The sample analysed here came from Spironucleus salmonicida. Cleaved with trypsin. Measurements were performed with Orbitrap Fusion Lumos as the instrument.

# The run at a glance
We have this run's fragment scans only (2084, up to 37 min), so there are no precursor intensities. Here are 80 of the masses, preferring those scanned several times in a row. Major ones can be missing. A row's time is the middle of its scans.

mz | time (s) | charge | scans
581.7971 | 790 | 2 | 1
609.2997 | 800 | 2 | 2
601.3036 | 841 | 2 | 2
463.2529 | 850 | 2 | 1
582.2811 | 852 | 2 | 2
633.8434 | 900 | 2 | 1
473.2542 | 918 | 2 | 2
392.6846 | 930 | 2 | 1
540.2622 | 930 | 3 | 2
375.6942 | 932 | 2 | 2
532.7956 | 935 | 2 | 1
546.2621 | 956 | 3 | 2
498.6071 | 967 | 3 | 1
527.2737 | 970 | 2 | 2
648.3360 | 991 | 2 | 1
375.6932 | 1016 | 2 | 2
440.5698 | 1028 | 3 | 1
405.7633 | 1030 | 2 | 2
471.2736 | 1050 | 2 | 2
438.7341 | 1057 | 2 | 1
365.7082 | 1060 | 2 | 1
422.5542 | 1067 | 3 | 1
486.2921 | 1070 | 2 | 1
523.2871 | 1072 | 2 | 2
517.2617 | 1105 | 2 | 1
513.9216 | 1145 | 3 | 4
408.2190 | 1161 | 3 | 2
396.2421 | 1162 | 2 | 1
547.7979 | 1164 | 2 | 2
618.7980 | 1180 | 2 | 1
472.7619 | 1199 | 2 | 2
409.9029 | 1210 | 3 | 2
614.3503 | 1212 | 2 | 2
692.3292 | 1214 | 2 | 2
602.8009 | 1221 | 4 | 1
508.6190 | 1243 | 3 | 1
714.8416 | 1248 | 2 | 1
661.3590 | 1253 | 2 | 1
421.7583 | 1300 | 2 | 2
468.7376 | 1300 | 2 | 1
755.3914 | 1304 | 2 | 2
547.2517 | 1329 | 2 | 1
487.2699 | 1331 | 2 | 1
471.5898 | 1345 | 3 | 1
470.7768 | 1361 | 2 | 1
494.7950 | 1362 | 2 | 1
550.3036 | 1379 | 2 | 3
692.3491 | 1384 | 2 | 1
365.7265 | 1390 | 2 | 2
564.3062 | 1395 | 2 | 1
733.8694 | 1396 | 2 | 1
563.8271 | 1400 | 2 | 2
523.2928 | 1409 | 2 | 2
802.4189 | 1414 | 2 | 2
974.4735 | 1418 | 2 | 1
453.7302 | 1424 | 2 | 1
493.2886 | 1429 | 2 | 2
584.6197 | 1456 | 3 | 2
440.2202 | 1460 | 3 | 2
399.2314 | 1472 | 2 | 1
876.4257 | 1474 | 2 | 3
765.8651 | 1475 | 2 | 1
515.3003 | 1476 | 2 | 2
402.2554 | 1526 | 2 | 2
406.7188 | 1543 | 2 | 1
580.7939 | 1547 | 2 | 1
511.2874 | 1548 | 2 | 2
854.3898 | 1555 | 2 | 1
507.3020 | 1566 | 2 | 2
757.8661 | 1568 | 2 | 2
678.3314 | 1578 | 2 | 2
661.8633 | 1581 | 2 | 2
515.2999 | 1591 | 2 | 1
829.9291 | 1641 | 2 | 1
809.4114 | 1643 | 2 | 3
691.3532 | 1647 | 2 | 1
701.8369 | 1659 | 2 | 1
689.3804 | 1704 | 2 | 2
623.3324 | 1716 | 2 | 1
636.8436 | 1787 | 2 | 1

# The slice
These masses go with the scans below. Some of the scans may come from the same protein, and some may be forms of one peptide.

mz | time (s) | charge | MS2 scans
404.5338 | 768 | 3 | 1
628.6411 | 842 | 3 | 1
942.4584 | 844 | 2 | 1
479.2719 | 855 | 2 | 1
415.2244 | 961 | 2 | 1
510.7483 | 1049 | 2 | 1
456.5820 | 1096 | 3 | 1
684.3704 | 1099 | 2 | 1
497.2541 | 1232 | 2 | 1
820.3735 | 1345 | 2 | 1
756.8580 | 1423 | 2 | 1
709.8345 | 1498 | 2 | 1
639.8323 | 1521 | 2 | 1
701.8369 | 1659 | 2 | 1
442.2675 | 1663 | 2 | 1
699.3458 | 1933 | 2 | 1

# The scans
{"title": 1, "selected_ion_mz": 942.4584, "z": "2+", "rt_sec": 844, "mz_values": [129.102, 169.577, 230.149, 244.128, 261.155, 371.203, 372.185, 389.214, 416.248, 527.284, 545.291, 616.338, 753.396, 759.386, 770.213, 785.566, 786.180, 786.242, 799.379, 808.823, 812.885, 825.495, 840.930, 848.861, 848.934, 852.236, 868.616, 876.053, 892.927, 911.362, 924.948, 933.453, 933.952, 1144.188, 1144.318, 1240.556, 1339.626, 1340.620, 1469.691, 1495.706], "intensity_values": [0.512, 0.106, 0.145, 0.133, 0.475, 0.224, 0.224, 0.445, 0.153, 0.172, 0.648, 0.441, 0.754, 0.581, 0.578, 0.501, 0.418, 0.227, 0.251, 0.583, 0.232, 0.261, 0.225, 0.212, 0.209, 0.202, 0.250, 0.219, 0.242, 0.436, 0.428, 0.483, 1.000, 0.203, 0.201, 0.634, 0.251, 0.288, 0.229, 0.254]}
Peak annotations: {"261.155": "y2 +NK", "389.214": "y3 +Q", "616.338": "y5 +NI", "753.396": "y6 +H", "1240.556": "y10", "1339.626": "y11 +V", "892.927": "y15^2+", "416.248": "b4", "545.291": "b5 +E", "759.386": "b7 +VD", "1495.706": "b13", "129.102": "y1-H2O", "244.128": "y2-NH3", "371.203": "y3-H2O", "372.185": "y3-NH3", "527.284": "b5-H2O", "933.453": "precursor-H2O^2+", "933.952": "precursor-NH3^2+", "230.149": "TK internal", "1340.620": "y11 13C"}
Plausible peptides:
1. VSTKEVDEQDHNIQNK | 0.99

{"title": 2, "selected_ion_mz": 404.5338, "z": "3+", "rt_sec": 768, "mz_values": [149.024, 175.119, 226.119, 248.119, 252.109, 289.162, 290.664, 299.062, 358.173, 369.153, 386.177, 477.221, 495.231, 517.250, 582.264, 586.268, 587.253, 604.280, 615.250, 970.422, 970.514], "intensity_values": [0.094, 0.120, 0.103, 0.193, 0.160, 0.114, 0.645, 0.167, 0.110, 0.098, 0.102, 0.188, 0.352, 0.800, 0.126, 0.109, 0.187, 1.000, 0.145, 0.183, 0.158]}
Peak annotations: {"175.119": "y1 +R", "289.162": "y2 +N", "517.250": "y4 +NN", "604.280": "y5 +S", "252.109": "b2 +HN", "495.231": "b4 +KD", "248.119": "b4^2+", "386.177": "y3-NH3", "586.268": "y5-H2O", "587.253": "y5-NH3", "477.221": "b4-H2O", "358.173": "NKD internal"}
Plausible peptides:
1. HNKDISNNNR | 0.99

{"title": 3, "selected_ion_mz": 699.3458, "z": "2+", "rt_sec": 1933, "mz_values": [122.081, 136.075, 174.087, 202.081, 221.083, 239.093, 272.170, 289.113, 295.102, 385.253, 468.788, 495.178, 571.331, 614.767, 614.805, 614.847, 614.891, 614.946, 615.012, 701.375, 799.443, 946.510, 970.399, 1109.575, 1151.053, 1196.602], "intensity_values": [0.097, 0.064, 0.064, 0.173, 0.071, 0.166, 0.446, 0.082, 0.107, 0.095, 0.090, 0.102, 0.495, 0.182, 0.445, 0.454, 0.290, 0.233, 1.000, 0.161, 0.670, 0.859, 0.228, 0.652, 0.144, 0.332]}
Peak annotations: {"272.170": "y2 +PR", "385.253": "y3 +I", "571.331": "y4 +W", "799.443": "y6 +VE", "946.510": "y7 +F", "1109.575": "y8 +Y", "1196.602": "y9 +S", "202.081": "b2 +NS", "289.113": "b3 +S", "174.087": "a2", "136.075": "Imm-Y"}
Plausible peptides:
1. NSSYFVEWIPR | 0.99

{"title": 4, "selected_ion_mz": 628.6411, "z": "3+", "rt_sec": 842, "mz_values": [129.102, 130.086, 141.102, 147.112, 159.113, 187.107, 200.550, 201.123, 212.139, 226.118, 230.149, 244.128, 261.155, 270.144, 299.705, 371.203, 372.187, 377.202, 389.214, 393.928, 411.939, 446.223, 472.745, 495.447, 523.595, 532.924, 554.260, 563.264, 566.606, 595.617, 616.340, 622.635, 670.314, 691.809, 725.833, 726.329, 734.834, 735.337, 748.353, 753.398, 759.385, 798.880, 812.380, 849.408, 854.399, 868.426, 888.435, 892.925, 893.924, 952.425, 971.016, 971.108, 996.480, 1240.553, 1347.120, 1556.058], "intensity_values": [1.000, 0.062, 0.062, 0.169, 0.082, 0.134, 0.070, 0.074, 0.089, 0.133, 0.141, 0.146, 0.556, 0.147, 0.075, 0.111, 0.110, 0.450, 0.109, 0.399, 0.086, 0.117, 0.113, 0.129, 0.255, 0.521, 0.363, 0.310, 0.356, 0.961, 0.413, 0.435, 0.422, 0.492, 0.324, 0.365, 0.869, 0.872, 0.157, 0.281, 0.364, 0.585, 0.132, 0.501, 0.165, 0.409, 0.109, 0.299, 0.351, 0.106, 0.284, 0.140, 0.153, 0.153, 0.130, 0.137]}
The same neutral mass as scan 1, in a different charge state and at about the same time. The peaks in common include that scan's b7, y2, y3, y5, y6, y10 and y15^2+.
Peak annotations: {"147.112": "y1 +K", "261.155": "y2 +N", "389.214": "y3 +Q", "616.340": "y5 +NI", "753.398": "y6 +H", "377.202": "y6^2+", "868.426": "y7 +D", "996.480": "y8 +Q", "563.264": "y9^2+ +E", "1240.553": "y10 +D", "670.314": "y11^2+ +V", "734.834": "y12^2+ +E", "798.880": "y13^2+ +K", "532.924": "y13^3+", "849.408": "y14^2+ +T", "566.606": "y14^3+", "892.925": "y15^2+ +S", "595.617": "y15^3+", "187.107": "b2 +VS", "759.385": "b7", "888.435": "b8 +E", "691.809": "b12^2+", "748.353": "b13^2+ +I", "812.380": "b14^2+ +Q", "129.102": "y1-H2O", "130.086": "y1-NH3", "244.128": "y2-NH3", "371.203": "y3-H2O", "372.187": "y3-NH3", "554.260": "y9-H2O^2+", "725.833": "y12-H2O^2+", "726.329": "y12-NH3^2+", "270.144": "b3-H2O", "159.113": "a2", "622.635": "precursor-H2O^3+", "212.139": "TK-H2O internal", "230.149": "TK internal", "446.223": "STKE internal", "735.337": "y12^2+ 13C"}
Plausible peptides:
1. VSTKEVDEQDHNIQNK | 0.99

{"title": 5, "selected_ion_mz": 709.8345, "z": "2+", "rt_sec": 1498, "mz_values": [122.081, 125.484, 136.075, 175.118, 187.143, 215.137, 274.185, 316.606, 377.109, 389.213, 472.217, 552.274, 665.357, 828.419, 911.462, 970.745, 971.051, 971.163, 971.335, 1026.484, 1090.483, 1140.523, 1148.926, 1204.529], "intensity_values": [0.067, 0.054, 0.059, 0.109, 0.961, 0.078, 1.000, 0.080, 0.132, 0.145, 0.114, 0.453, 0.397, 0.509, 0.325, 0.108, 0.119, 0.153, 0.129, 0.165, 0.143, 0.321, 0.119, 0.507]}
Peak annotations: {"175.118": "y1 +R", "274.185": "y2 +V", "389.213": "y3 +D", "552.274": "y4 +Y", "665.357": "y5 +I", "828.419": "y6 +Y", "1090.483": "y8 +DM(ox)", "1204.529": "y9 +N", "215.137": "b2 +TL", "911.462": "y7-CH4SO", "1026.484": "y8-CH4SO", "1140.523": "y9-CH4SO", "187.143": "a2", "377.109": "NDM(ox) internal", "136.075": "Imm-Y"}
Plausible peptides:
1. TLNDM(ox)YIYDVR | 0.99

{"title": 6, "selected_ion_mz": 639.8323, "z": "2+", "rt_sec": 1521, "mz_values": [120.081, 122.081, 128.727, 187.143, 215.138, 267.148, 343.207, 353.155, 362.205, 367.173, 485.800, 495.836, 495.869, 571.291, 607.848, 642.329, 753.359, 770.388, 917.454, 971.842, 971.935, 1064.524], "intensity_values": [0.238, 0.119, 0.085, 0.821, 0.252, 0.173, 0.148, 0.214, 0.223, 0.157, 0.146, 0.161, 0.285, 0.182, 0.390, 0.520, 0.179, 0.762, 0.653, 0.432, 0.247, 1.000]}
Peak annotations: {"343.207": "y3 +PAR", "571.291": "y5 +NN", "642.329": "y6 +A", "770.388": "y7 +Q", "917.454": "y8 +F", "1064.524": "y9 +F", "215.138": "b2 +TI", "362.205": "b3 +F", "753.359": "y7-NH3", "187.143": "a2", "120.081": "Imm-F"}
Plausible peptides:
1. TIFFQANNPAR | 0.99

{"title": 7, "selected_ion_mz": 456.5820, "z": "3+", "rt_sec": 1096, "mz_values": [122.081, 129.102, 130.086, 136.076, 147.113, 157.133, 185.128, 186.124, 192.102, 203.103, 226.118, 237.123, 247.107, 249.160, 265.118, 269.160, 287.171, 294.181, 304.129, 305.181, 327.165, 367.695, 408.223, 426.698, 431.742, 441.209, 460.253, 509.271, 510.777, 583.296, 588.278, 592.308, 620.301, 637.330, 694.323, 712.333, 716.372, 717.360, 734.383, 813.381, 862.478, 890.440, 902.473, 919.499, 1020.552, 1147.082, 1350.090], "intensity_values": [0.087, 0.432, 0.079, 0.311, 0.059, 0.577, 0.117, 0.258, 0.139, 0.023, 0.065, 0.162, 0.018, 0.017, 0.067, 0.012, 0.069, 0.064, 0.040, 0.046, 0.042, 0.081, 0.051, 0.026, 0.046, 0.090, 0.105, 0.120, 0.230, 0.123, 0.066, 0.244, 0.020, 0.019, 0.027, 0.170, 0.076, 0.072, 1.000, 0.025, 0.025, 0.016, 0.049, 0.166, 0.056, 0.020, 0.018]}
Peak annotations: {"147.113": "y1 +K", "294.181": "y2 +F", "408.223": "y3 +N", "509.271": "y4 +T", "637.330": "y5 +Q", "734.383": "y6 +P", "367.695": "y6^2+", "862.478": "y7 +K", "431.742": "y7^2+", "919.499": "y8 +G", "460.253": "y8^2+", "1020.552": "y9 +T", "510.777": "y9^2+", "592.308": "y10^2+ +Y", "185.128": "b2 +AI", "129.102": "y1-H2O", "130.086": "y1-NH3", "620.301": "y5-NH3", "716.372": "y6-H2O", "717.360": "y6-NH3", "902.473": "y8-NH3", "157.133": "a2", "186.124": "GK internal", "226.118": "PQ internal", "237.123": "YT-CO internal", "247.107": "YT-H2O internal", "265.118": "YT internal", "269.160": "TGK-H2O internal", "287.171": "TGK internal", "327.165": "PQT internal", "441.209": "PQTN internal", "588.278": "PQTNF internal", "136.076": "Imm-Y"}
Plausible peptides:
1. AIYTGKPQTNFK | 0.99

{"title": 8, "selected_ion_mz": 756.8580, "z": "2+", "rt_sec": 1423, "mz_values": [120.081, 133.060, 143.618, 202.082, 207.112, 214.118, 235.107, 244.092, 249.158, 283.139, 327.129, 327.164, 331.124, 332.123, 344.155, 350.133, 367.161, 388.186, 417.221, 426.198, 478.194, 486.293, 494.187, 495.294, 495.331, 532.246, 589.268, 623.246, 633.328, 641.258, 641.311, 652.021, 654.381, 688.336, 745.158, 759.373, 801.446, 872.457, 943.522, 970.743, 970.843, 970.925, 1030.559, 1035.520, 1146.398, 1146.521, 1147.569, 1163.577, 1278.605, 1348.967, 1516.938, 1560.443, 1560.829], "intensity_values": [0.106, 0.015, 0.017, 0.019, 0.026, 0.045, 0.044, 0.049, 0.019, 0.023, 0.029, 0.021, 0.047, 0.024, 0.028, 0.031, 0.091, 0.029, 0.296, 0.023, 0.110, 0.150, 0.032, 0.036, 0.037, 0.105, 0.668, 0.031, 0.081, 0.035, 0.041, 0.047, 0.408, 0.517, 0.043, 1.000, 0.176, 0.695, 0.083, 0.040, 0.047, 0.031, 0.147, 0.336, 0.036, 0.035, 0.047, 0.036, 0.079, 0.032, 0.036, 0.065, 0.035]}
Peak annotations: {"417.221": "y4", "532.246": "y5 +D", "589.268": "y6 +G", "688.336": "y7 +V", "759.373": "y8 +A", "872.457": "y9 +L", "1035.520": "y10 +Y", "1163.577": "y11 +Q", "1278.605": "y12 +D", "235.107": "b2 +FS", "350.133": "b3 +D", "478.194": "b4 +Q", "641.258": "b5 +Y", "332.123": "b3-H2O", "623.246": "b5-H2O", "207.112": "a2", "244.092": "DQ internal", "331.124": "SDQ internal", "494.187": "SDQY internal", "120.081": "Imm-F"}
Plausible peptides:
1. FSDQYLAVGDQGGR | 0.99

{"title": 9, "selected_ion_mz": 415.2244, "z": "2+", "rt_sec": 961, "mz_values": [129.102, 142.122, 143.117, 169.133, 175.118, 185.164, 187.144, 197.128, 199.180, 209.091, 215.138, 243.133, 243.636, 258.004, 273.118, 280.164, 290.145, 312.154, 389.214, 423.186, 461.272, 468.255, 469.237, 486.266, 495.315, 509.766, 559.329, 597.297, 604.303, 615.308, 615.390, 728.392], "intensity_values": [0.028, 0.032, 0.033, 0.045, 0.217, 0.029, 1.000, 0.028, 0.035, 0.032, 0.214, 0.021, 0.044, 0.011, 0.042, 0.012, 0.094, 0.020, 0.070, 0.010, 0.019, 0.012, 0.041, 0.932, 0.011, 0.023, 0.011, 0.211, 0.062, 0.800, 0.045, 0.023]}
Peak annotations: {"175.118": "y1 +R", "290.145": "y2 +D", "389.214": "y3 +V", "486.266": "y4 +P", "243.636": "y4^2+", "615.308": "y5 +E", "728.392": "y6 +I", "215.138": "b2 +TI", "273.118": "y2-NH3", "468.255": "y4-H2O", "469.237": "y4-NH3", "597.297": "y5-H2O", "197.128": "b2-H2O", "187.144": "a2", "243.133": "IE internal", "312.154": "PVD internal"}
Plausible peptides:
1. TIEPVDR | 0.99

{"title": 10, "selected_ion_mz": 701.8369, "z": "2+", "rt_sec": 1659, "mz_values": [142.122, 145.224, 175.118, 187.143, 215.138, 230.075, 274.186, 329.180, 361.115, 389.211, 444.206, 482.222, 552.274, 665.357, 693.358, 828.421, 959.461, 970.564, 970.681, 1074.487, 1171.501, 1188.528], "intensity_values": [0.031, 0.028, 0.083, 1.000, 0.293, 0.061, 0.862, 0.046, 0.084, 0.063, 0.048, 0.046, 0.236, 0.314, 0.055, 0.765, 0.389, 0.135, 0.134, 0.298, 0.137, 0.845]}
Compared with scan 5, the neutral mass is about 16.00 Da lighter. The peaks in common include scan 5's b2, y1, y2, y3, y4, y5 and y6. Moved by the same mass: that scan's y8 to 1074.487, y9 to 1188.528.
Peak annotations: {"175.118": "y1 +R", "274.186": "y2 +V", "389.211": "y3 +D", "552.274": "y4 +Y", "665.357": "y5 +I", "828.421": "y6 +Y", "959.461": "y7 +M", "1074.487": "y8 +D", "1188.528": "y9 +N", "215.138": "b2 +TL", "329.180": "b3 +N", "444.206": "b4 +D", "1171.501": "y9-NH3", "187.143": "a2", "230.075": "ND internal", "361.115": "NDM internal"}
Plausible peptides:
1. TLNDMYIYDVR | 0.99

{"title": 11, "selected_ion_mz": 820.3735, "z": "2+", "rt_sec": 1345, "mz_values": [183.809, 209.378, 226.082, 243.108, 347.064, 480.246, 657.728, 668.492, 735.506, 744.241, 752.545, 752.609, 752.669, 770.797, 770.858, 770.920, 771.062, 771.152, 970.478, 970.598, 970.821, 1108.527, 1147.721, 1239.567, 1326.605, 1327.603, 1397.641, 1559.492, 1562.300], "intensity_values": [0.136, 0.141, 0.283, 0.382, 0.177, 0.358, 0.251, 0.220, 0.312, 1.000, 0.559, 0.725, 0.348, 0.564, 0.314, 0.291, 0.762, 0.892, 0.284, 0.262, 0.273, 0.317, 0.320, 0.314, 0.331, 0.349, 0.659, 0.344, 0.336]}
Peak annotations: {"480.246": "y4", "1108.527": "y10", "1239.567": "y11 +M", "1326.605": "y12 +S", "1397.641": "y13 +A", "243.108": "b2 +NQ", "226.082": "b2-NH3", "1327.603": "y12 13C"}
Plausible peptides:
1. NQASMNAENTVFDAK | 0.90

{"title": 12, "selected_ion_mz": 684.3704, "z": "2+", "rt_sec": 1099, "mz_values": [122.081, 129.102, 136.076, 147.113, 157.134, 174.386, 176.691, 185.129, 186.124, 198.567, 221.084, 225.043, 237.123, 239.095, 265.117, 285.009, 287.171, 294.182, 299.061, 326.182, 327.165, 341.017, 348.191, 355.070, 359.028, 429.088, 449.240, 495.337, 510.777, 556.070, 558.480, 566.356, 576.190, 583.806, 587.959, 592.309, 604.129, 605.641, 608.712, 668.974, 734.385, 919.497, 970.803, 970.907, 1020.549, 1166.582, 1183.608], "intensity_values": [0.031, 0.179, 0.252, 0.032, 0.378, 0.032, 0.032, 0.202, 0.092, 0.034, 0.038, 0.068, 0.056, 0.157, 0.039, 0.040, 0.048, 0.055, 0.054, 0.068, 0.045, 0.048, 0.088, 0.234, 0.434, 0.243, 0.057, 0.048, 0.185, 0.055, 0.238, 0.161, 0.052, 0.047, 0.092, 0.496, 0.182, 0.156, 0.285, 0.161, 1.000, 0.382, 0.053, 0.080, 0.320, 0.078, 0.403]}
Same neutral mass as scan 7, in a different charge state and at about the same time. The peaks in common include scan 7's b2, y1, y2, y6, y8, y9, y9^2+ and y10^2+.
Peak annotations: {"147.113": "y1 +K", "294.182": "y2 +F", "734.385": "y6", "919.497": "y8 +GK", "1020.549": "y9 +T", "510.777": "y9^2+", "1183.608": "y10 +Y", "592.309": "y10^2+", "185.129": "b2 +AI", "348.191": "b3 +Y", "449.240": "b4 +T", "129.102": "y1-H2O", "1166.582": "y10-NH3", "157.134": "a2", "186.124": "GK internal", "237.123": "YT-CO internal", "265.117": "YT internal", "287.171": "TGK internal", "327.165": "PQT internal", "136.076": "Imm-Y"}
Plausible peptides:
1. AIYTGKPQTNFK | 0.99

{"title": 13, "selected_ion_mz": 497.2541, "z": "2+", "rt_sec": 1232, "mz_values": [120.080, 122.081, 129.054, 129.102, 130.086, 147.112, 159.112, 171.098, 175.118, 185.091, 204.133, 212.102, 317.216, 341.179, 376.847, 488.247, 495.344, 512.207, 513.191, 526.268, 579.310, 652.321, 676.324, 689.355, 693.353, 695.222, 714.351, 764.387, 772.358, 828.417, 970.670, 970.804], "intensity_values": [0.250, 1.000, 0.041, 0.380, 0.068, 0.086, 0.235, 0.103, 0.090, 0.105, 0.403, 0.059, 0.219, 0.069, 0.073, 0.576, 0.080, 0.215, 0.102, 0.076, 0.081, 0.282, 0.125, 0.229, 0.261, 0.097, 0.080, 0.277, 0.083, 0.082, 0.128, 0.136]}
Peak annotations: {"147.112": "y1 +K", "204.133": "y2 +G", "317.216": "y3 +L", "579.310": "y5 +DF", "693.353": "y6 +N", "764.387": "y7 +A", "129.102": "y1-H2O", "130.086": "y1-NH3", "676.324": "y6-NH3", "212.102": "b2-H2O", "512.207": "b5-H2O", "513.191": "b5-NH3", "772.358": "b7-H2O", "488.247": "precursor-H2O^2+", "120.080": "Imm-F"}
Plausible peptides:
1. QTANDFLGK | 0.99

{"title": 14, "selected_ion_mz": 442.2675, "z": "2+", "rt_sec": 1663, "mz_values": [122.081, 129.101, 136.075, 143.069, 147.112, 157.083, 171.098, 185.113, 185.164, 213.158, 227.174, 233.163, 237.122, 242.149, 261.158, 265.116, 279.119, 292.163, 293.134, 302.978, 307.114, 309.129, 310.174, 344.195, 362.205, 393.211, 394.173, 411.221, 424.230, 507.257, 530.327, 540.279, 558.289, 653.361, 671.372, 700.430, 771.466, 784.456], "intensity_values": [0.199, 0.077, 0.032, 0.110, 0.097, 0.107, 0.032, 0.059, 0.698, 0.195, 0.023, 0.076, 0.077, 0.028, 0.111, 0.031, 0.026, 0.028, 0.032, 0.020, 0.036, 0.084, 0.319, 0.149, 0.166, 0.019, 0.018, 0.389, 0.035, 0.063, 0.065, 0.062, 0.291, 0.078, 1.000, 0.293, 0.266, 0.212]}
Peak annotations: {"147.112": "y1 +K", "310.174": "y2 +Y", "411.221": "y3 +T", "558.289": "y4 +F", "671.372": "y5 +L", "784.456": "y6 +I", "213.158": "b2 +VI", "129.101": "y1-H2O", "292.163": "y2-H2O", "393.211": "y3-H2O", "540.279": "y4-H2O", "653.361": "y5-H2O", "185.164": "a2", "227.174": "IL internal", "233.163": "LF-CO internal", "237.122": "TY-CO internal", "261.158": "LF internal", "265.116": "TY internal", "344.195": "LFT-H2O internal", "362.205": "LFT internal", "136.075": "Imm-Y"}
Plausible peptides:
1. VILFTYK | 0.99

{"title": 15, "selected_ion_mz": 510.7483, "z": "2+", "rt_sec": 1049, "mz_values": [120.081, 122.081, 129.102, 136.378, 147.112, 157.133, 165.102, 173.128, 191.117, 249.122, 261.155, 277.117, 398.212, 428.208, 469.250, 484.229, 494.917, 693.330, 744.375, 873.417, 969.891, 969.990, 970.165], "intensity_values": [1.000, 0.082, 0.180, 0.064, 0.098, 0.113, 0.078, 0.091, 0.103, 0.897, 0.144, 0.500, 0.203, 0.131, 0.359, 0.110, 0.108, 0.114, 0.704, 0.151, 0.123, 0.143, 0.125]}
Peak annotations: {"147.112": "y1 +K", "261.155": "y2 +N", "398.212": "y3 +H", "469.250": "y4 +A", "744.375": "y6 +FQ", "873.417": "y7 +E", "277.117": "b2 +FE", "129.102": "y1-H2O", "428.208": "y7-H2O^2+", "249.122": "a2", "484.229": "FQAH internal", "120.081": "Imm-F"}
Plausible peptides:
1. FEFQAHNK | 0.99

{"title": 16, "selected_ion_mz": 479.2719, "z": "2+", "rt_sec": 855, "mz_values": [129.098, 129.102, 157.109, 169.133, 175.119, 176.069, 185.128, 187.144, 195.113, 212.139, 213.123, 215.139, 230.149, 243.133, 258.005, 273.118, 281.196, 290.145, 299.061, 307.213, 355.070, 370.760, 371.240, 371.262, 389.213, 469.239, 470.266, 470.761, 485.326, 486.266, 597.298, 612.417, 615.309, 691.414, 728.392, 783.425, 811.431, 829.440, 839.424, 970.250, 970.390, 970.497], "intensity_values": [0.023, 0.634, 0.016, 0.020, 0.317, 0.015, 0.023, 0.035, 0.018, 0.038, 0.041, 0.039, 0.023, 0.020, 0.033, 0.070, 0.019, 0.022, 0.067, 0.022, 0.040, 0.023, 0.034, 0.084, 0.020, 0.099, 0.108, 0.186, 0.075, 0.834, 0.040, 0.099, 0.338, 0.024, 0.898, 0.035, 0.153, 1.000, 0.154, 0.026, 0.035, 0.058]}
Relative to scan 9, the neutral mass is about 128.10 Da heavier. The peaks in common include that scan's y1, y2, y3, y4, y5 and y6.
Peak annotations: {"175.119": "y1 +R", "290.145": "y2 +D", "389.213": "y3 +V", "486.266": "y4 +P", "615.309": "y5 +E", "728.392": "y6 +I", "829.440": "y7 +T", "230.149": "b2 +KT", "783.425": "b7", "157.109": "y1-H2O", "273.118": "y2-NH3", "469.239": "y4-NH3", "597.298": "y5-H2O", "811.431": "y7-H2O", "212.139": "b2-H2O", "213.123": "b2-NH3", "470.266": "precursor-H2O^2+", "470.761": "precursor-NH3^2+", "187.144": "TI-CO internal", "215.139": "TI internal", "243.133": "IE internal"}
Plausible peptides:
1. KTIEPVDR | 0.99

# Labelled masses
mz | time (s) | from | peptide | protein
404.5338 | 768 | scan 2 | HNKDISNNNR | Cytosolic HSP70 (V6LYF2)
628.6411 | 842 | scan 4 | VSTKEVDEQDHNIQNK | Tubulin beta chain (A0A9P8RUS2)
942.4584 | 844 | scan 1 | VSTKEVDEQDHNIQNK | Tubulin beta chain (A0A9P8RUS2)
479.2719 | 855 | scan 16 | KTIEPVDR | Cytosolic HSP70 (V6LYF2)
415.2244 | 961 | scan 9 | TIEPVDR | Cytosolic HSP70 (V6LYF2)
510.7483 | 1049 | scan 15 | FEFQAHNK | Protein phosphatase PP2A regulatory subunit B (V6LPV6)
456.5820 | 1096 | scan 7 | AIYTGKPQTNFK | Protein phosphatase PP2A regulatory subunit B (V6LPV6)
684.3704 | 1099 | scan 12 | AIYTGKPQTNFK | Protein phosphatase PP2A regulatory subunit B (V6LPV6)
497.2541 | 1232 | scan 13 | QTANDFLGK | Cytosolic HSP70 (V6LYF2)
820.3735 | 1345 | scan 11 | NQASMNAENTVFDAK | Cytosolic HSP70 (V6LYF2)
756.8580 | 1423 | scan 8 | FSDQYLAVGDQGGR | Protein phosphatase PP2A regulatory subunit B (V6LPV6)
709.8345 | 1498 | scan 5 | TLNDM(ox)YIYDVR | Protein phosphatase PP2A regulatory subunit B (V6LPV6)
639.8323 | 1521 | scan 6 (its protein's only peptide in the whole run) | TIFFQANNPAR | Protein kinase domain-containing protein (V6LAJ3) (rests on one peptide)
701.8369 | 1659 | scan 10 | TLNDMYIYDVR | Protein phosphatase PP2A regulatory subunit B (V6LPV6)
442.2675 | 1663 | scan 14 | VILFTYK | Protein phosphatase PP2A regulatory subunit B (V6LPV6)
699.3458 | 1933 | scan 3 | NSSYFVEWIPR | Tubulin beta chain (A0A9P8RUS2)

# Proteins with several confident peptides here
- Scans 1, 3 and 4: 2 peptides of Tubulin beta chain (SS50377_28696, A0A9P8RUS2). These scans cover residues 321-347 of its 445 residues.
- Scans 2, 9, 11, 13 and 16: 5 peptides of Cytosolic HSP70 (SS50377_14414, V6LYF2). These scans cover residues 56-70, 128-136, 252-261 and 315-322 of its 807 residues.
- Scans 5, 7, 8, 10, 12, 14 and 15: 5 peptides of Protein phosphatase PP2A regulatory subunit B (SS50377_22097, V6LPV6). These scans cover residues 32-52, 75-82, 262-272 and 286-297 of its 414 residues.